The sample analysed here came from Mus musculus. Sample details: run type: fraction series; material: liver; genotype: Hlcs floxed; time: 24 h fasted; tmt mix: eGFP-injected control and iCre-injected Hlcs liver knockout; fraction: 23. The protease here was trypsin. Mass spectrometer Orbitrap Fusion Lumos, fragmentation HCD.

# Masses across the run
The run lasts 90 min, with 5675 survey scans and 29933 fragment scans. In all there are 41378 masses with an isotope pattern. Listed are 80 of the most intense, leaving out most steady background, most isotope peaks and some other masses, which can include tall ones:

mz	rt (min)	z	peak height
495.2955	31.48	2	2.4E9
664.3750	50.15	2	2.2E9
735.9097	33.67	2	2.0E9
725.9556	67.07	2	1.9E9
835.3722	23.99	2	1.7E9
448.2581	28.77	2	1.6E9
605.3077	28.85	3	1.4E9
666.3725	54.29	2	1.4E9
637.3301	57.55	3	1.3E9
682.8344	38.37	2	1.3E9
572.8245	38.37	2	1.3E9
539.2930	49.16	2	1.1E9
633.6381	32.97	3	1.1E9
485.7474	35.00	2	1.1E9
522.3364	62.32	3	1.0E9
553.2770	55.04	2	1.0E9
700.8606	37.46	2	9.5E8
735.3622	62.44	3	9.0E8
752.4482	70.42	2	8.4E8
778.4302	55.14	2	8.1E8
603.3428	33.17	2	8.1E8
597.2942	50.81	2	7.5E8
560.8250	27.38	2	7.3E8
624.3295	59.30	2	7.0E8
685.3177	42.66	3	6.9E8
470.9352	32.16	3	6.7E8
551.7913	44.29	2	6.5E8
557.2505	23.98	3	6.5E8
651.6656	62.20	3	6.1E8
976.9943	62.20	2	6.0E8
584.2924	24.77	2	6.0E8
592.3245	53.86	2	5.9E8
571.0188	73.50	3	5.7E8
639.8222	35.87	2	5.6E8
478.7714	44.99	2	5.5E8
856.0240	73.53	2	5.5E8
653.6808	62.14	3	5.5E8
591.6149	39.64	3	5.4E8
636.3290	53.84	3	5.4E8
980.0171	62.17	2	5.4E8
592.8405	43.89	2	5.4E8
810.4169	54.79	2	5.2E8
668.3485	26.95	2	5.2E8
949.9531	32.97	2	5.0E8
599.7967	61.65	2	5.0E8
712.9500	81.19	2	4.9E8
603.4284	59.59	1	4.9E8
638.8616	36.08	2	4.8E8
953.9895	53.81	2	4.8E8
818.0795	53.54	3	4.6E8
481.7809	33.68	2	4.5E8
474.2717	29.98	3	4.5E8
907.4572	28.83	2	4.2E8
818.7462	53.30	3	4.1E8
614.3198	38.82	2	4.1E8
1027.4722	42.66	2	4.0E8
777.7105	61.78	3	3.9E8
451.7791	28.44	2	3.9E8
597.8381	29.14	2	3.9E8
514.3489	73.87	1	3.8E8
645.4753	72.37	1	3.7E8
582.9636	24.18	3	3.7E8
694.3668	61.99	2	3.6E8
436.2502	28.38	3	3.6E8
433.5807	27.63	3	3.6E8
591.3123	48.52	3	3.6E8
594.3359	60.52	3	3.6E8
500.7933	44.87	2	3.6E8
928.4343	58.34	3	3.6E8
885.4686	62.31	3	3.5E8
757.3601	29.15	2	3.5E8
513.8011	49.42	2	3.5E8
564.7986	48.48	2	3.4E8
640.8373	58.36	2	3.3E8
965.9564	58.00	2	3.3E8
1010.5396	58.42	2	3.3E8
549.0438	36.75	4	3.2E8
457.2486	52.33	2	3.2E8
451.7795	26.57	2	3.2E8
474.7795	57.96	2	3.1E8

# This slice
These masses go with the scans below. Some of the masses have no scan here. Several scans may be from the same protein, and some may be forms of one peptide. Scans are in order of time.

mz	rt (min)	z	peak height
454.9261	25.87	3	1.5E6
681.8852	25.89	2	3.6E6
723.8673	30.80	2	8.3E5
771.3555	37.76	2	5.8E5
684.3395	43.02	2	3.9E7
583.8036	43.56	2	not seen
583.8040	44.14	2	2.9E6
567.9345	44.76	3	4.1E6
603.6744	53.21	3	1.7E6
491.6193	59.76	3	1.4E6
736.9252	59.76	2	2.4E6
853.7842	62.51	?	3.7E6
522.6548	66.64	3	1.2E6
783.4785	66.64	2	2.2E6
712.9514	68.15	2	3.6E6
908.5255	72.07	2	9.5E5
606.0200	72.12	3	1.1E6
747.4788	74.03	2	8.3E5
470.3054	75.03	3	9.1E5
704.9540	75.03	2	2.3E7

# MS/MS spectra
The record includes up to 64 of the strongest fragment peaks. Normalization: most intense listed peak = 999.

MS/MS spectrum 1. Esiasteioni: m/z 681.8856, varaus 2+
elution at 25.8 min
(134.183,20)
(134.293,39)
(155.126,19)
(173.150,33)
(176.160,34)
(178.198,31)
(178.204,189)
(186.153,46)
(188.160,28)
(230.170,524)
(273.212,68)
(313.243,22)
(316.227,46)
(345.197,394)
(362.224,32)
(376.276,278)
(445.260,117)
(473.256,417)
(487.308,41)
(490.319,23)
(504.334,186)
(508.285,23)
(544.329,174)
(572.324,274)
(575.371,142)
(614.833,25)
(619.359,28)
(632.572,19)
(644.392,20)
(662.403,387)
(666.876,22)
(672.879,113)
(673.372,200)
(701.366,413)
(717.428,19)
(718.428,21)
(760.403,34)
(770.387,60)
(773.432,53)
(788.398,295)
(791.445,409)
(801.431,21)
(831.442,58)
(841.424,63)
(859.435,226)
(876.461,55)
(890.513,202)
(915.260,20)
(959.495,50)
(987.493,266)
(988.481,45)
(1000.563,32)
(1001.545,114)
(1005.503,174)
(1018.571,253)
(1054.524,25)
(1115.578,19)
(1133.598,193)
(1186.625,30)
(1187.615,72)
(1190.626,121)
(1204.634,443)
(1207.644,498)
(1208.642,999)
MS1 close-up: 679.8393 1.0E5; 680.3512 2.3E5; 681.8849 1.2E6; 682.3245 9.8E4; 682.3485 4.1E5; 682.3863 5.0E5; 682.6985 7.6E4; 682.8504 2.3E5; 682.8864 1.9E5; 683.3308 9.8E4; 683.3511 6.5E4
Putative peptide: [TMT6plex]-DQVESAQK[TMT6plex]
Confidence: 0.99
Other candidates: nothing close
Source protein: Lymphatic vessel endothelial hyaluronic acid receptor 1 (Lyve1, Q8BHC0)
Peak labels: y1 +K[TMT6plex] = 376.28, y2 +Q = 504.33, y3 +A = 575.37, y4 +S = 662.40, y5 +E = 791.45, y6 +V = 890.51, y7 +Q = 1018.57, b1 +[TMT6plex]-D = 345.20, b2 +Q = 473.26, b3 +V = 572.32, b4 +E = 701.37, b5 +S = 788.40, b6 +A = 859.44, b7 +Q = 987.49, y2-17 = 487.31, y4-18 = 644.39, y5-18 = 773.43, y7-18 = 1000.56, y7-17 = 1001.55, b5-18 = 770.39, b6-18 = 841.42, a2 = 445.26, a3 = 544.33, a5 = 760.40, a6 = 831.44, a7 = 959.50, precursor-18^2 = 672.88, precursor-17^2 = 673.37, intact tag = 230.17

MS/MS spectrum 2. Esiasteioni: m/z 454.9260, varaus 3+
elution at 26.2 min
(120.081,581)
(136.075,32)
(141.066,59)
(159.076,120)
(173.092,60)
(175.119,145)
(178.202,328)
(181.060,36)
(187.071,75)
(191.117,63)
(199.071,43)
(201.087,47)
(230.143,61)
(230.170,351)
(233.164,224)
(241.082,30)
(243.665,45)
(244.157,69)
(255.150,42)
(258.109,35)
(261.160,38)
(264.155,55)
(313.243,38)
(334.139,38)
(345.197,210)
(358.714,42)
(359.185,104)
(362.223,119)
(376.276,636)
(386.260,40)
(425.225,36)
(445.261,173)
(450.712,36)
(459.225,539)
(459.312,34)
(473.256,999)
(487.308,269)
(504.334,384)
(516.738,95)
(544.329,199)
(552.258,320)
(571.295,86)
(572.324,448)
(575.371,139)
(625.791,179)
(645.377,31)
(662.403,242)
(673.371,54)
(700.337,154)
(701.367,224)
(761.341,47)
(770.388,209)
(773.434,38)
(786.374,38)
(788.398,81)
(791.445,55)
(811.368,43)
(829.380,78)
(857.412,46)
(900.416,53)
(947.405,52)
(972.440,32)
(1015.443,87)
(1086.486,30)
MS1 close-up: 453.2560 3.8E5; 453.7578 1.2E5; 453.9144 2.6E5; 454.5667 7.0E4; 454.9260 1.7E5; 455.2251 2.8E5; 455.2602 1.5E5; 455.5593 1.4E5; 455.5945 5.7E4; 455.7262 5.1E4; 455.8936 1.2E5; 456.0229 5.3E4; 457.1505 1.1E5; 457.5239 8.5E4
Same neutral mass as scan 1, at another charge and at about the same time. Recurring here: scan 1's b3, b4, b5, y1, y2, y3, y4 and y5.
Putative peptide: [TMT6plex]-DQVESAQK[TMT6plex]
Confidence: 0.99
Other candidates: nothing close
Source protein: Lymphatic vessel endothelial hyaluronic acid receptor 1 (Lyve1, Q8BHC0)
Peak labels: y1 +K[TMT6plex] = 376.28, y2 +Q = 504.33, y3 +A = 575.37, y4 +S = 662.40, y5 +E = 791.45, b1 +[TMT6plex]-D = 345.20, b2 +Q = 473.26, b3 +V = 572.32, b4 +E = 701.37, b5 +S = 788.40, y2-17 = 487.31, y2-17^2 = 244.16, y4-17 = 645.38, y5-18 = 773.43, b5-18 = 770.39, a2 = 445.26, a3 = 544.33, a4 = 673.37, int. SA-18 = 141.07, int. SA = 159.08, intact tag = 230.17

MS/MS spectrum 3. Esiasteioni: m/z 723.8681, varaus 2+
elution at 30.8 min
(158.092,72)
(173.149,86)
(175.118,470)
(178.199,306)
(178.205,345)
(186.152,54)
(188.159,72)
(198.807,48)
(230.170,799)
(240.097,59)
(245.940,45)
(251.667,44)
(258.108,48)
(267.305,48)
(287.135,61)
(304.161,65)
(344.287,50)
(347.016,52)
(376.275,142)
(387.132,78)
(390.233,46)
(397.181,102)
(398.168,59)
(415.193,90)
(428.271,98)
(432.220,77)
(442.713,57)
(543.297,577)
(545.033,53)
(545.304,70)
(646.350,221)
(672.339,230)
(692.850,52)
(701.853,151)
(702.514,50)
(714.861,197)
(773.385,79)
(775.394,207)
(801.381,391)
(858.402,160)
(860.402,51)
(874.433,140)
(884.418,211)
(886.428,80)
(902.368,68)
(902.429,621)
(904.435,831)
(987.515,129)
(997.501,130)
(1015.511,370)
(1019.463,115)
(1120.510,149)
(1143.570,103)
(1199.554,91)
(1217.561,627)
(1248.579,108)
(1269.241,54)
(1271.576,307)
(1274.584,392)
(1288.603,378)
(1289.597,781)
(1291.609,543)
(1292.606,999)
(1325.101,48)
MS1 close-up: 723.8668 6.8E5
Putative peptide: [TMT6plex]-PTDEETIQER
Confidence: 0.99
Other candidates: nothing close
Source protein: Interferon-inducible GTPase 1 (Iigp1, Q9QZ85)
Peak labels: y1 +R = 175.12, y2 +E = 304.16, y3 +Q = 432.22, y4 +I = 545.30, y5 +T = 646.35, y6 +E = 775.39, y7 +E = 904.44, y8 +D = 1019.46, y9 +T = 1120.51, b2 +[TMT6plex]-PT = 428.27, b3 +D = 543.30, b4 +E = 672.34, b5 +E = 801.38, b6 +T = 902.43, b7 +I = 1015.51, b8 +Q = 1143.57, y1-17 = 158.09, y2-17 = 287.14, y3-17 = 415.19, y7-18 = 886.43, b6-18 = 884.42, b7-18 = 997.50, a5 = 773.39, a6 = 874.43, a7 = 987.52, precursor-18^2 = 714.86, int. QE-18 = 240.10, int. QE = 258.11, intact tag = 230.17

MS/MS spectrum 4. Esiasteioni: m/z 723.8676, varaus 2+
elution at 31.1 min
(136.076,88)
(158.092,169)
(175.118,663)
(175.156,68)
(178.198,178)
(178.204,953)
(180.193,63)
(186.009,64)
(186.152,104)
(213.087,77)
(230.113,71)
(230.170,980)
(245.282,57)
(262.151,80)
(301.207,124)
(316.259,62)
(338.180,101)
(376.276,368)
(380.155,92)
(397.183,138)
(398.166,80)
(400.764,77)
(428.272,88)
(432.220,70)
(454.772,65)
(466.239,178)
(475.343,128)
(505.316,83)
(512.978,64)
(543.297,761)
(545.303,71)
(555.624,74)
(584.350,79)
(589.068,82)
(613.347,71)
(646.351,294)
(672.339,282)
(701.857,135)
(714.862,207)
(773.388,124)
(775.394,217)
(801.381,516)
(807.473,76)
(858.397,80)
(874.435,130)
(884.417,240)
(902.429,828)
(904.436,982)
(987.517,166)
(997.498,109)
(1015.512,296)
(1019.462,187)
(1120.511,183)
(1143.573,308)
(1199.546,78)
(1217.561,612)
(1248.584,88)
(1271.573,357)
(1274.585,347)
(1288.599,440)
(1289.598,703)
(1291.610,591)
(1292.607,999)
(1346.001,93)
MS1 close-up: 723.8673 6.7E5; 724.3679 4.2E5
The same precursor as scan 3 and at about the same time. Shared peaks include scan 3's y1, y3, y4, y5, y6, y7, y8 and y9.
Putative peptide: [TMT6plex]-PTDEETIQER
Confidence: 0.99
Other candidates: nothing close
Source protein: Interferon-inducible GTPase 1 (Iigp1, Q9QZ85)
Peak labels: y1 +R = 175.12, y3 +QE = 432.22, y4 +I = 545.30, y5 +T = 646.35, y6 +E = 775.39, y7 +E = 904.44, y8 +D = 1019.46, y9 +T = 1120.51, b2 +[TMT6plex]-PT = 428.27, b3 +D = 543.30, b4 +E = 672.34, b5 +E = 801.38, b6 +T = 902.43, b7 +I = 1015.51, b8 +Q = 1143.57, y1-17 = 158.09, b6-18 = 884.42, b7-18 = 997.50, a5 = 773.39, a6 = 874.44, a7 = 987.52, precursor-18^2 = 714.86, intact tag = 230.17

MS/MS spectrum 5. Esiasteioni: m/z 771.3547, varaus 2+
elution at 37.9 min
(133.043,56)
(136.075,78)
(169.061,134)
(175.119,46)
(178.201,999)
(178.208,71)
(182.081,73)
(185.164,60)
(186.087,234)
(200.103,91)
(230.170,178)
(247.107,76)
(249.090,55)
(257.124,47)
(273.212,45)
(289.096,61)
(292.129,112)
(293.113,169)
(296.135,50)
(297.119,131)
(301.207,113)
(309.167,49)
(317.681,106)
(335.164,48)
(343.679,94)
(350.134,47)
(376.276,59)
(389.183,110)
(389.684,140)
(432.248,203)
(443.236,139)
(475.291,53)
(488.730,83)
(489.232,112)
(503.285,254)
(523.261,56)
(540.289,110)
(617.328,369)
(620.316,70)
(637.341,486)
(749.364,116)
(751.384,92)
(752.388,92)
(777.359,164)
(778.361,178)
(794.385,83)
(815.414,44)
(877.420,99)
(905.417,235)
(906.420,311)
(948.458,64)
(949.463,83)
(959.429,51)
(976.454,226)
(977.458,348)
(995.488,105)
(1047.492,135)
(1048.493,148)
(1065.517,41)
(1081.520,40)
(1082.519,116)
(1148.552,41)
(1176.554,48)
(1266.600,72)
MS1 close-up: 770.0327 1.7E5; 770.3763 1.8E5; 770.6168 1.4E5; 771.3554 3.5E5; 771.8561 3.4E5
Putative peptide: [TMT6plex]-AMANC[Carbamidomethyl]QAAQGQY
Confidence: 0.99
Other candidates: nothing close
Source protein: Fructose-bisphosphate aldolase B (Aldob, Q91Y97)
Peak labels: y1 +Y = 182.08, b1 +[TMT6plex]-A = 301.21, b2 +M = 432.25, b3 +A = 503.29, b4 +N = 617.33, b5 +C[Carbamidomethyl] = 777.36, b6 +Q = 905.42, b7 +A = 976.45, b8 +A = 1047.49, y2-18 = 292.13, y2-17 = 293.11, y3-17 = 350.13, b7-17 = 959.43, a1 = 273.21, a3 = 475.29, a5 = 749.36, a6 = 877.42, a7 = 948.46, int. AQG = 257.12, imm C(cam) = 133.04, imm Y = 136.08, intact tag = 230.17, b8 iso1 = 1048.49

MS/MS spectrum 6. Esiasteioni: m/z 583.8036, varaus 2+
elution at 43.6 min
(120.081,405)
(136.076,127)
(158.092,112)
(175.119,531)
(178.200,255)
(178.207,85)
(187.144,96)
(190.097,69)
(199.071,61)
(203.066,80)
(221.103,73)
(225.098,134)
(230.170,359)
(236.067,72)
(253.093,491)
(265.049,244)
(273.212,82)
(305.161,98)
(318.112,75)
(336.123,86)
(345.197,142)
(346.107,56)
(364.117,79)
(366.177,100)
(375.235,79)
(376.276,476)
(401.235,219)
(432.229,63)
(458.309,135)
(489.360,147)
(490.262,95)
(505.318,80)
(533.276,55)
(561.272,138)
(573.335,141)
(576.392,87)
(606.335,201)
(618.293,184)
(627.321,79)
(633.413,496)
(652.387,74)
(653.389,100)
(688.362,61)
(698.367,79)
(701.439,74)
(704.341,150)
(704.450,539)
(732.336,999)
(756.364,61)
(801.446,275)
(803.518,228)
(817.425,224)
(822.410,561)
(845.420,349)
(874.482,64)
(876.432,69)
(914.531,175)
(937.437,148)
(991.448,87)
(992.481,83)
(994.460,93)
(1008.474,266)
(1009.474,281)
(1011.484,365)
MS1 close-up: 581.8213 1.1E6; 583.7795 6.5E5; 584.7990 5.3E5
Putative peptide: [TMT6plex]-DSQ[Deamidated]GNLFR
Confidence: 0.99
Other candidates: nothing close
Source protein: Fructose-bisphosphate aldolase B (Aldob, Q91Y97)
Peak labels: y1 +R = 175.12, y5 = 606.34, y7 +SQ[Deamidated] = 822.41, b1 +[TMT6plex]-D = 345.20, b2 +S = 432.23, b3 +Q[Deamidated] = 561.27, b4 +G = 618.29, b5 +N = 732.34, b6 +L = 845.42, b7 +F = 992.48, y1-17 = 158.09, y2-17 = 305.16, a3 = 533.28, a5 = 704.34, a6 = 817.43, imm F = 120.08, intact tag = 230.17

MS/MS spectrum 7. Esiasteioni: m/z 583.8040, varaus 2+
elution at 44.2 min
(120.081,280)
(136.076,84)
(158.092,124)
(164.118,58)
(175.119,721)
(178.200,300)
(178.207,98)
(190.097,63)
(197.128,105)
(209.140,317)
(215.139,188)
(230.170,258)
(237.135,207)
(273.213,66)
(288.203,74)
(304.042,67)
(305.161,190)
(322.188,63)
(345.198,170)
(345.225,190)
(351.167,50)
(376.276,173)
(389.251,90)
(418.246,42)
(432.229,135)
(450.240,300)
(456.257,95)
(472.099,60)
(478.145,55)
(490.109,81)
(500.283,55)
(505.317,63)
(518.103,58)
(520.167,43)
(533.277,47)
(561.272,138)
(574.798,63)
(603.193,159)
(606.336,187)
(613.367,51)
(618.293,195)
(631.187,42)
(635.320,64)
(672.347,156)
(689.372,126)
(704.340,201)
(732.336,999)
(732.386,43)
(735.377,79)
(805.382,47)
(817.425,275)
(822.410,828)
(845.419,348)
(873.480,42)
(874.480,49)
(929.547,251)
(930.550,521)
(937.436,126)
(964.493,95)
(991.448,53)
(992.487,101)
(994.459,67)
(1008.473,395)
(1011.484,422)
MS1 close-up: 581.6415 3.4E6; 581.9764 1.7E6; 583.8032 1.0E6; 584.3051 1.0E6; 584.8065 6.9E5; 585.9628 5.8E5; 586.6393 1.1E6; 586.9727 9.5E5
The same precursor as scan 6. Recurring here: scan 6's b3, b4, b5, b6, b7, y1, y5 and y7.
Putative peptide: [TMT6plex]-DSQ[Deamidated]GNLFR
Confidence: 0.99
Other candidates: nothing close
Source protein: Fructose-bisphosphate aldolase B (Aldob, Q91Y97)
Peak labels: y1 +R = 175.12, y2 +F = 322.19, y5 +GNL = 606.34, y6 +Q[Deamidated] = 735.38, y7 +S = 822.41, b1 +[TMT6plex]-D = 345.20, b2 +S = 432.23, b3 +Q[Deamidated] = 561.27, b4 +G = 618.29, b5 +N = 732.34, b6 +L = 845.42, b7 +F = 992.49, y1-17 = 158.09, y2-17 = 305.16, y3-17 = 418.25, y7-17 = 805.38, a3 = 533.28, a5 = 704.34, a6 = 817.43, a7 = 964.49, precursor-18^2 = 574.80, imm F = 120.08, intact tag = 230.17

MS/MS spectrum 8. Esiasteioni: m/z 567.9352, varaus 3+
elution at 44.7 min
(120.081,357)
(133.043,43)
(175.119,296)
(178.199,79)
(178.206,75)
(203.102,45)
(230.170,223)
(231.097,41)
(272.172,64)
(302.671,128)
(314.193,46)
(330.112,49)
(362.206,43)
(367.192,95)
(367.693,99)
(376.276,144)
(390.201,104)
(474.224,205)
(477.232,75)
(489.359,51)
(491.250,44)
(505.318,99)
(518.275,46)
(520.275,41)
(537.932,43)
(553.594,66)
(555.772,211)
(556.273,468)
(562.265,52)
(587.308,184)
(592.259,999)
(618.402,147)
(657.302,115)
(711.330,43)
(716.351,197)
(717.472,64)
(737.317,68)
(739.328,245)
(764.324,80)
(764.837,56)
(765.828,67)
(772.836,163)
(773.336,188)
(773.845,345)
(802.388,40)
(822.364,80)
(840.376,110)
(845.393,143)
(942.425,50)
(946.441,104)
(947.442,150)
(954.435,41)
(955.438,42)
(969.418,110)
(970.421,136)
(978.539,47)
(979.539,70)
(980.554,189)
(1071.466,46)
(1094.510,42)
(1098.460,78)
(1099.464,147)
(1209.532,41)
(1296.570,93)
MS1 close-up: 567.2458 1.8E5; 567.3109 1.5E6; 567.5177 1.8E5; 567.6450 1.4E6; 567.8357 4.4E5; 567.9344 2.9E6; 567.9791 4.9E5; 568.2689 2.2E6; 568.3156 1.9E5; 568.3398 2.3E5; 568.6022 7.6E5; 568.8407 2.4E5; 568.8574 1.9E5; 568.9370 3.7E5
Putative peptide: [TMT6plex]-C[Carbamidomethyl]SDFTEEIC[Carbamidomethyl]RR
Confidence: 0.99
Other candidates: nothing close
Source protein: Isocitrate dehydrogenase [NAD] subunit alpha, mitochondrial (Idh3a, Q9D6R2)
Peak labels: y1 +R = 175.12, y3 +C[Carbamidomethyl]R = 491.25, y4^2 +I = 302.67, y5^2 +E = 367.19, y8^2 +FTE = 555.77, b1 +[TMT6plex]-C[Carbamidomethyl] = 390.20, b2 +S = 477.23, b3 +D = 592.26, b4 +F = 739.33, b5 +T = 840.38, b6 +E = 969.42, b7 +E = 1098.46, y2-17 = 314.19, y3-17 = 474.22, y4-17 = 587.31, y5-17 = 716.35, y6-17 = 845.39, y7-17 = 946.44, b5-18 = 822.36, a1 = 362.21, a4 = 711.33, int. TE-28 = 203.10, int. TE = 231.10, imm F = 120.08, imm C(cam) = 133.04, intact tag = 230.17

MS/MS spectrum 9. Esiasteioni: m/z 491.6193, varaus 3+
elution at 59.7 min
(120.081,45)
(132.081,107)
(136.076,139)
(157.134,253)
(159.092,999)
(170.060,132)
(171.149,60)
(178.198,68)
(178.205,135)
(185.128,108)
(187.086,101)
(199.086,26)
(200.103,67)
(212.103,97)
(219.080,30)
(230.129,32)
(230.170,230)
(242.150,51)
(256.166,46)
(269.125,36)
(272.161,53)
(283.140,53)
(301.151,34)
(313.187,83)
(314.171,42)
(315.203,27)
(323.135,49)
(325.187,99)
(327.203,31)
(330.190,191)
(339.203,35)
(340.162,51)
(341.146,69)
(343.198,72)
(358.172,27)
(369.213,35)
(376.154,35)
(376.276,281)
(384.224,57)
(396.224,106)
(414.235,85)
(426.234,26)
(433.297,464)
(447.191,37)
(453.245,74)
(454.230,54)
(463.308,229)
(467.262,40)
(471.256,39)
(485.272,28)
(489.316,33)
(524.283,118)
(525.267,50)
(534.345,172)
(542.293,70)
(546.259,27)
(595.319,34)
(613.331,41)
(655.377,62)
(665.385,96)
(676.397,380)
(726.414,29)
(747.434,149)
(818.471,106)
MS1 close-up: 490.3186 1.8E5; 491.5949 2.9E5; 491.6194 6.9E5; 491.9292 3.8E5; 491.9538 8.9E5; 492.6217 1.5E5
Putative peptide: ALQASALAAWGGK[TMT6plex]
Confidence: 0.99
Other candidates: nothing close
Source protein: Fructose-bisphosphate aldolase B (Aldob, Q91Y97)
Peak labels: y1 +K[TMT6plex] = 376.28, y2 +G = 433.30, y4 +WG = 676.40, y5 +A = 747.43, y6 +A = 818.47, b2 +AL = 185.13, b3 +Q = 313.19, b4 +A = 384.22, b5 +S = 471.26, b6 +A = 542.29, b7 +L = 655.38, b8 +A = 726.41, y4-17^2 = 330.19, b5-18 = 453.25, b5-17 = 454.23, b6-18 = 524.28, b6-17 = 525.27, a2 = 157.13, int. QA = 200.10, int. LQ = 242.15, int. ALA = 256.17, int. SAL = 272.16, int. ALAA = 327.20, int. ASAL = 343.20, int. QASA = 358.17, imm W = 159.09, intact tag = 230.17

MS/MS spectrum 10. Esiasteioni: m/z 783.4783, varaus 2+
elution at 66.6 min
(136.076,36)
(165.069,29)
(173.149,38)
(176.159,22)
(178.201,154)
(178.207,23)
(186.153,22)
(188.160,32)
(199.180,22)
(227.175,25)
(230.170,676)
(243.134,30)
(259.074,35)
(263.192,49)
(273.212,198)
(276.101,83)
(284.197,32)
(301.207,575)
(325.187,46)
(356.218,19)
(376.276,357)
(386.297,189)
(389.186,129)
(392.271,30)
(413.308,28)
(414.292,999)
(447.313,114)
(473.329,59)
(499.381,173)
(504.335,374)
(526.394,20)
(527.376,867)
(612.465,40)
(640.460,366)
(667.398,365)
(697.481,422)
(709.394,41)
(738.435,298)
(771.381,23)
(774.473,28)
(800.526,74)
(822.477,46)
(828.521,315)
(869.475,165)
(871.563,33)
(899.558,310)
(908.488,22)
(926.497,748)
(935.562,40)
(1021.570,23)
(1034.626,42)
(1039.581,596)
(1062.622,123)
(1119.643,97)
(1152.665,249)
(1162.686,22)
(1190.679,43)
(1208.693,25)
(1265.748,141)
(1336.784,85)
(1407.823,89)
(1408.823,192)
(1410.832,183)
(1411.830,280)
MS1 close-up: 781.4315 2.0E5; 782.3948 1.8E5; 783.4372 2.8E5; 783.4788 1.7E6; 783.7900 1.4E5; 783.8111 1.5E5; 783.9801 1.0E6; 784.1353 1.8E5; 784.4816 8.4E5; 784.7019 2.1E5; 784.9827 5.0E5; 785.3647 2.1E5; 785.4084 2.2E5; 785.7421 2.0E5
Putative peptide: [TMT6plex]-ALIIGMAYGAK[TMT6plex]
Confidence: 0.99
Other candidates: nothing close
Source protein: ATP synthase F(0) complex subunit e, mitochondrial (Atp5me, Q06185)
Peak labels: y1 +K[TMT6plex] = 376.28, y2 +A = 447.31, y3 +G = 504.34, y4 +Y = 667.40, y5 +A = 738.44, y6 +M = 869.48, y7 +G = 926.50, y8 +I = 1039.58, y9 +I = 1152.67, y10 +L = 1265.75, b1 +[TMT6plex]-A = 301.21, b2 +L = 414.29, b3 +I = 527.38, b4 +I = 640.46, b5 +G = 697.48, b6 +M = 828.52, b7 +A = 899.56, b8 +Y = 1062.62, b9 +G = 1119.64, b10 +A = 1190.68, a1 = 273.21, a2 = 386.30, a3 = 499.38, a4 = 612.47, a6 = 800.53, a7 = 871.56, a8 = 1034.63, a10 = 1162.69, precursor-18^2 = 774.47, int. LI-28 = 199.18, int. LI = 227.18, int. IIG = 284.20, imm Y = 136.08, intact tag = 230.17

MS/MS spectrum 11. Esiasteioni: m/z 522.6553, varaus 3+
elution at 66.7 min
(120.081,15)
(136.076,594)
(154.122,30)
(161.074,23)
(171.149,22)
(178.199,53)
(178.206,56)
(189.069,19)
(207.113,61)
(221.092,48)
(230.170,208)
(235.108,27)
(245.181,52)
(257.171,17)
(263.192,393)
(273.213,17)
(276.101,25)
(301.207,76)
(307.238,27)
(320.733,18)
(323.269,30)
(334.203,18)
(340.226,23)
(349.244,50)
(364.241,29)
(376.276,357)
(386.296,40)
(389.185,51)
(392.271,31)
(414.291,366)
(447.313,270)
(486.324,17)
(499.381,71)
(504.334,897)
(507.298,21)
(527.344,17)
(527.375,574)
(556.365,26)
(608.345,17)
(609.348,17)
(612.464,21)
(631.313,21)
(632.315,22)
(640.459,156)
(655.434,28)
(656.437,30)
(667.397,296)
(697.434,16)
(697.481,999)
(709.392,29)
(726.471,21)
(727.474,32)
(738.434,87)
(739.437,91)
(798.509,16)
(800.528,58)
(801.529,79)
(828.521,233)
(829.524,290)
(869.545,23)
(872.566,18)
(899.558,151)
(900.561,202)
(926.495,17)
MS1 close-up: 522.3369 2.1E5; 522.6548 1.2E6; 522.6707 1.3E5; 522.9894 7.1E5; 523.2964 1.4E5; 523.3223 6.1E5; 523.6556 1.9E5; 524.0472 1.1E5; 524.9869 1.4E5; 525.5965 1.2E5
Same neutral mass as scan 10, in a different charge state and at about the same time. The peaks in common include scan 10's b6, b7, y1, y2, y3, y4, y5 and y7.
Putative peptide: [TMT6plex]-ALIIGMAYGAK[TMT6plex]
Confidence: 0.99
Other candidates: nothing close
Source protein: ATP synthase F(0) complex subunit e, mitochondrial (Atp5me, Q06185)
Peak labels: y1 +K[TMT6plex] = 376.28, y2 +A = 447.31, y3 +G = 504.33, y4 +Y = 667.40, y4^2 = 334.20, y5 +A = 738.43, y7 +GM = 926.50, b1 +[TMT6plex]-A = 301.21, b2 +L = 414.29, b3 +I = 527.38, b4 +I = 640.46, b5 +G = 697.48, b6 +M = 828.52, b7 +A = 899.56, y3-18 = 486.32, a1 = 273.21, a2 = 386.30, a3 = 499.38, a4 = 612.46, a6 = 800.53, int. GM-28 = 161.07, int. GM = 189.07, int. AY-28 = 207.11, int. YG = 221.09, int. AY = 235.11, imm Y = 136.08, intact tag = 230.17

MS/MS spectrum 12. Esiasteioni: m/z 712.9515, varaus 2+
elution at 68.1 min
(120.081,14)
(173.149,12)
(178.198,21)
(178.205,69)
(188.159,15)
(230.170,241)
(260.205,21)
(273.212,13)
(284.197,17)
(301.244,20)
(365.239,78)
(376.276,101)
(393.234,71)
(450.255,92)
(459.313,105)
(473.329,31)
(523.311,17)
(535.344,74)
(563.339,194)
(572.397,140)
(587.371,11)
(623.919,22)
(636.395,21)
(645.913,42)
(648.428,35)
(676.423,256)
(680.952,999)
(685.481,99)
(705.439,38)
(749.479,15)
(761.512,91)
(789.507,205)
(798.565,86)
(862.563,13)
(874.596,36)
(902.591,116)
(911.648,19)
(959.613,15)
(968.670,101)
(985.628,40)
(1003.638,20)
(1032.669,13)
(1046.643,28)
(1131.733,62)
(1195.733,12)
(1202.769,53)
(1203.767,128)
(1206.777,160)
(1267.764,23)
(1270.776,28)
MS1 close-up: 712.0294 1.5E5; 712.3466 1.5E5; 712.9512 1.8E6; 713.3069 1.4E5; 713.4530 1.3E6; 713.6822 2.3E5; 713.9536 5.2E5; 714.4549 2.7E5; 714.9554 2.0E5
Putative peptide: [TMT6plex]-YGLLILM[Oxidation]K[TMT6plex]
Confidence: 0.99
Other candidates: nothing close
Source protein: Cytochrome P450 2E1 (Cyp2e1, Q05421)
Peak labels: y1 +K[TMT6plex] = 376.28, y2 +M[Oxidation] = 523.31, y3 +L = 636.40, y4 +I = 749.48, y5 +L = 862.56, y7 +GL = 1032.67, b1 +[TMT6plex]-Y = 393.23, b2 +G = 450.26, b3 +L = 563.34, b4 +L = 676.42, b5 +I = 789.51, b6 +L = 902.59, y2-64 = 459.31, y3-64 = 572.40, y4-64 = 685.48, y5-64 = 798.57, y6-64 = 911.65, y7-64 = 968.67, b7-64 = 985.63, a1 = 365.24, a3 = 535.34, a4 = 648.43, a5 = 761.51, a6 = 874.60, precursor-64^2 = 680.95, int. GLL = 284.20, intact tag = 230.17

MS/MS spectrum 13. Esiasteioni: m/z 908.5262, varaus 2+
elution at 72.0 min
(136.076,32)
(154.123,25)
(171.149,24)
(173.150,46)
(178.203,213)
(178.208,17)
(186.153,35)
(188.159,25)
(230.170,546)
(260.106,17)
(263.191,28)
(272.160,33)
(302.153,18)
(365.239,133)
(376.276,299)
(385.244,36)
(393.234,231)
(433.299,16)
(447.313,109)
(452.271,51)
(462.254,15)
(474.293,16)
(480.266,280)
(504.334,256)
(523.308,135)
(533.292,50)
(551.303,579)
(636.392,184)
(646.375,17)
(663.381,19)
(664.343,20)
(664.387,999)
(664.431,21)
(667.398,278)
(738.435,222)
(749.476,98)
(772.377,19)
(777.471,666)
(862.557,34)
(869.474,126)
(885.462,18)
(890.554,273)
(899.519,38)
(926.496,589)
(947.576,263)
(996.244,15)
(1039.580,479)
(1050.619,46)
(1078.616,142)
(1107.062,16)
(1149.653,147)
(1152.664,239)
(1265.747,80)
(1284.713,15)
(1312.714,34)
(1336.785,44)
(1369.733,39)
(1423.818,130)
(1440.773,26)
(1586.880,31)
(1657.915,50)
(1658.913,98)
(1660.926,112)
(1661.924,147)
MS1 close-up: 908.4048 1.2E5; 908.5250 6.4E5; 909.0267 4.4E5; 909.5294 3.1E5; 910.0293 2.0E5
Against scan 11, the neutral mass is about 250.09 Da heavier. The peaks in common include scan 11's y1, y2, y3, y4, y5 and y7. Shifted by that mass: that scan's b1 to 551.30 (b3 here), b2 to 664.39 (b4 here), b3 to 777.47 (b5 here), b4 to 890.55 (b6 here), b5 to 947.58 (b7 here).
Putative peptide: [TMT6plex]-YSALIIGMAYGAK[TMT6plex]
Confidence: 0.99
Other candidates: nothing close
Source protein: ATP synthase F(0) complex subunit e, mitochondrial (Atp5me, Q06185)
Peak labels: y1 +K[TMT6plex] = 376.28, y2 +A = 447.31, y3 +G = 504.33, y4 +Y = 667.40, y5 +A = 738.44, y6 +M = 869.47, y7 +G = 926.50, y8 +I = 1039.58, y9 +I = 1152.66, y10 +L = 1265.75, y11 +A = 1336.79, y12 +S = 1423.82, b1 +[TMT6plex]-Y = 393.23, b2 +S = 480.27, b3 +A = 551.30, b4 +L = 664.39, b5 +I = 777.47, b6 +I = 890.55, b7 +G = 947.58, b8 +M = 1078.62, b9 +A = 1149.65, b10 +Y = 1312.71, b11 +G = 1369.73, b12 +A = 1440.77, b2-18 = 462.25, b3-18 = 533.29, b4-18 = 646.38, a1 = 365.24, a2 = 452.27, a3 = 523.31, a4 = 636.39, a5 = 749.48, a6 = 862.56, a8 = 1050.62, precursor-18^2 = 899.52, int. GMA = 260.11, int. SAL = 272.16, int. IGM = 302.15, int. SALI = 385.24, imm Y = 136.08, intact tag = 230.17

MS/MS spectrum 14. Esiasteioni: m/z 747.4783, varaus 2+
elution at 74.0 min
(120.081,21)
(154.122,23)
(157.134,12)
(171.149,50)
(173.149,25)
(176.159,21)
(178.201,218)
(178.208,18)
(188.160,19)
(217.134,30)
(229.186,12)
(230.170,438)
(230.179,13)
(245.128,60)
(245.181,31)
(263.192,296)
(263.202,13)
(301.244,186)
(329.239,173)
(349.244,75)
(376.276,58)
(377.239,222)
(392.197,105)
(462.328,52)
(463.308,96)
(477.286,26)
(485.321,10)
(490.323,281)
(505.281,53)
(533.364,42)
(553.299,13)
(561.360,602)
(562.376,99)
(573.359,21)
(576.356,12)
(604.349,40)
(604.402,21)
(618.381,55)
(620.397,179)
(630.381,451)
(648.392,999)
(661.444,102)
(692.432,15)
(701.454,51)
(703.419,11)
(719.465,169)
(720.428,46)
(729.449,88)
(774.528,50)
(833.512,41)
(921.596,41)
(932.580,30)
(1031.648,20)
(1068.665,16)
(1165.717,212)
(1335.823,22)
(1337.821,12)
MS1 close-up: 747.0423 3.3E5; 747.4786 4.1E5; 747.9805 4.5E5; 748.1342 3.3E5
Putative peptide: [TMT6plex]-VPFFIVVSK[TMT6plex]
Confidence: 0.99
Other candidates: nothing close
Source protein: GTP-binding protein 2 (Gtpbp2, Q3UJK4)
Peak labels: y1 +K[TMT6plex] = 376.28, y2 +S = 463.31, y3 +V = 562.38, y4 +V = 661.44, y5 +I = 774.53, y6 +F = 921.60, y7 +F = 1068.67, y8 +P = 1165.72, b1 +[TMT6plex]-V = 329.24, b3 +PF = 573.36, b4 +F = 720.43, b5 +I = 833.51, b6 +V = 932.58, b7 +V = 1031.65, a1 = 301.24, a4 = 692.43, imm F = 120.08, intact tag = 230.17

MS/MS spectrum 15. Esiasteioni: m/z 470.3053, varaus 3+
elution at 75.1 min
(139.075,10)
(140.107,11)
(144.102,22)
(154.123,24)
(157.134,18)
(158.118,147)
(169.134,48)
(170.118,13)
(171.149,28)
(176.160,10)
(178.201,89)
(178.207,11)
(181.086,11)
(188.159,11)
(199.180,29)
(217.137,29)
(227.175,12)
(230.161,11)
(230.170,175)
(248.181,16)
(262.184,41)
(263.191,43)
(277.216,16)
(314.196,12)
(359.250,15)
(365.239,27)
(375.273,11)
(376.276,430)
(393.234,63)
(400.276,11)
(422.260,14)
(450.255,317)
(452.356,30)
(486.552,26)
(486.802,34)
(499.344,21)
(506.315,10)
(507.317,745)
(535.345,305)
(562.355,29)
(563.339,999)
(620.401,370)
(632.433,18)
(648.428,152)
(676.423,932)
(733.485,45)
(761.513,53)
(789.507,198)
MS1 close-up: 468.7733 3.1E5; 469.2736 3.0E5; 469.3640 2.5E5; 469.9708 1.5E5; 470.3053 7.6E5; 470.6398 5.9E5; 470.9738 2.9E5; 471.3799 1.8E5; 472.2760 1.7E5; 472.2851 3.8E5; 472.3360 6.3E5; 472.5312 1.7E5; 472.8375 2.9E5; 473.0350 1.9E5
Relative to scan 12, this peptide measures about 15.99 Da lighter. Shared peaks include scan 12's b1, b2, b3, b4, b5 and y1. Moved by the same mass: that scan's y2 to 507.32, y3 to 620.40, y4 to 733.49.
Putative peptide: [TMT6plex]-YGLLILMK[TMT6plex]
Confidence: 0.99
Other candidates: nothing close
Source protein: Cytochrome P450 2E1 (Cyp2e1, Q05421)
Peak labels: y1 +K[TMT6plex] = 376.28, y2 +M = 507.32, y3 +L = 620.40, y4 +I = 733.49, b1 +[TMT6plex]-Y = 393.23, b2 +G = 450.26, b3 +L = 563.34, b4 +L = 676.42, b5 +I = 789.51, y1-17 = 359.25, a1 = 365.24, a2 = 422.26, a3 = 535.35, a4 = 648.43, a5 = 761.51, int. LL-28 = 199.18, int. LL = 227.18, intact tag = 230.17

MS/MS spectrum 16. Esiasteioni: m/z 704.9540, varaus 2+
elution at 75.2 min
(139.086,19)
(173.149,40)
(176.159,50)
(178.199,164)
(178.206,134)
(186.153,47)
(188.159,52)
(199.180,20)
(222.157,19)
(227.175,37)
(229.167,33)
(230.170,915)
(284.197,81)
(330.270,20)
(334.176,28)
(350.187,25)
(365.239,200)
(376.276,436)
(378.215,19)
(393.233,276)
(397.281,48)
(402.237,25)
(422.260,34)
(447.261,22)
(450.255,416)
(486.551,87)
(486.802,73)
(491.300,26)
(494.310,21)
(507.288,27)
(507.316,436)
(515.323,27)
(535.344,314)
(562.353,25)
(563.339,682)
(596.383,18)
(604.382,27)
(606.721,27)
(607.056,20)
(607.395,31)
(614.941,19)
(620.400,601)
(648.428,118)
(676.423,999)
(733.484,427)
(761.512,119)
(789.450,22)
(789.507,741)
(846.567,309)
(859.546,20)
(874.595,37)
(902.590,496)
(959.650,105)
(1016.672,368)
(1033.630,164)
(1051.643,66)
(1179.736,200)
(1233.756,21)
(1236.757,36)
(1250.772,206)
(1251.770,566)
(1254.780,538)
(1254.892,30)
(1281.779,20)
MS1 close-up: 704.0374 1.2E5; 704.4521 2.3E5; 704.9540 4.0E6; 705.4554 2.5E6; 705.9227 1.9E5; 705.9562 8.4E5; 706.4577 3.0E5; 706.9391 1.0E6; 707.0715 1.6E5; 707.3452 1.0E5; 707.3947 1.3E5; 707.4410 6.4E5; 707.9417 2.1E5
Same neutral mass as scan 15, at another charge and at about the same time. Recurring here: scan 15's b2, b3, b4, b5, y1, y2, y3 and y4.
Putative peptide: [TMT6plex]-YGLLILMK[TMT6plex]
Confidence: 0.99
Other candidates: nothing close
Source protein: Cytochrome P450 2E1 (Cyp2e1, Q05421)
Peak labels: y1 +K[TMT6plex] = 376.28, y2 +M = 507.32, y3 +L = 620.40, y4 +I = 733.48, y5 +L = 846.57, y6 +L = 959.65, y7 +G = 1016.67, b1 +[TMT6plex]-Y = 393.23, b2 +G = 450.26, b3 +L = 563.34, b4 +L = 676.42, b5 +I = 789.51, b6 +L = 902.59, b7 +M = 1033.63, a1 = 365.24, a2 = 422.26, a3 = 535.34, a4 = 648.43, a5 = 761.51, a6 = 874.60, int. LL-28 = 199.18, int. LL = 227.18, int. GLL = 284.20, int. GLLI = 397.28, intact tag = 230.17

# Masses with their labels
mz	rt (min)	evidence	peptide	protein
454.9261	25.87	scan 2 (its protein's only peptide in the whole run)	[TMT6plex]-DQVESAQK[TMT6plex]	Lyve1 (rests on one peptide)
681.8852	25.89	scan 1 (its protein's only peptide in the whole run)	[TMT6plex]-DQVESAQK[TMT6plex]	Lyve1 (rests on one peptide)
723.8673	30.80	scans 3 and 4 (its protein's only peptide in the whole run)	[TMT6plex]-PTDEETIQER	Iigp1 (rests on one peptide)
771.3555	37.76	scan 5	[TMT6plex]-AMANC[Carbamidomethyl]QAAQGQY	Aldob
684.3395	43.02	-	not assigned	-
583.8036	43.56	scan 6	[TMT6plex]-DSQ[Deamidated]GNLFR	Aldob
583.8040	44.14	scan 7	[TMT6plex]-DSQ[Deamidated]GNLFR	Aldob
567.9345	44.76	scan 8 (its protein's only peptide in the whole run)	[TMT6plex]-C[Carbamidomethyl]SDFTEEIC[Carbamidomethyl]RR	Idh3a (rests on one peptide)
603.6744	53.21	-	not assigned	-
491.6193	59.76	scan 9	ALQASALAAWGGK[TMT6plex]	Aldob
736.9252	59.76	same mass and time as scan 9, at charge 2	ALQASALAAWGGK[TMT6plex]	Aldob
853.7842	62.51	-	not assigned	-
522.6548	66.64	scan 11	[TMT6plex]-ALIIGMAYGAK[TMT6plex]	Atp5me
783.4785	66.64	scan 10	[TMT6plex]-ALIIGMAYGAK[TMT6plex]	Atp5me
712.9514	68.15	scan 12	[TMT6plex]-YGLLILM[Oxidation]K[TMT6plex]	Cyp2e1
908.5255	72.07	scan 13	[TMT6plex]-YSALIIGMAYGAK[TMT6plex]	Atp5me
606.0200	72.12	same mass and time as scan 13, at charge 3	[TMT6plex]-YSALIIGMAYGAK[TMT6plex]	Atp5me
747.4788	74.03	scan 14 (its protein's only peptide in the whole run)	[TMT6plex]-VPFFIVVSK[TMT6plex]	Gtpbp2 (rests on one peptide)
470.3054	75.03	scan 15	[TMT6plex]-YGLLILMK[TMT6plex]	Cyp2e1
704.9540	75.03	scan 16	[TMT6plex]-YGLLILMK[TMT6plex]	Cyp2e1

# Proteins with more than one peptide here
- Scans 5, 6, 7 and 9: 3 peptides of Fructose-bisphosphate aldolase B (Aldob, Q91Y97). These scans cover residues 88-95, 305-317 and 332-343 of its 364 residues.
- Scans 10, 11 and 13: 2 peptides of ATP synthase F(0) complex subunit e, mitochondrial (Atp5me, Q06185). These scans cover residues 16-28 of its 71 residues.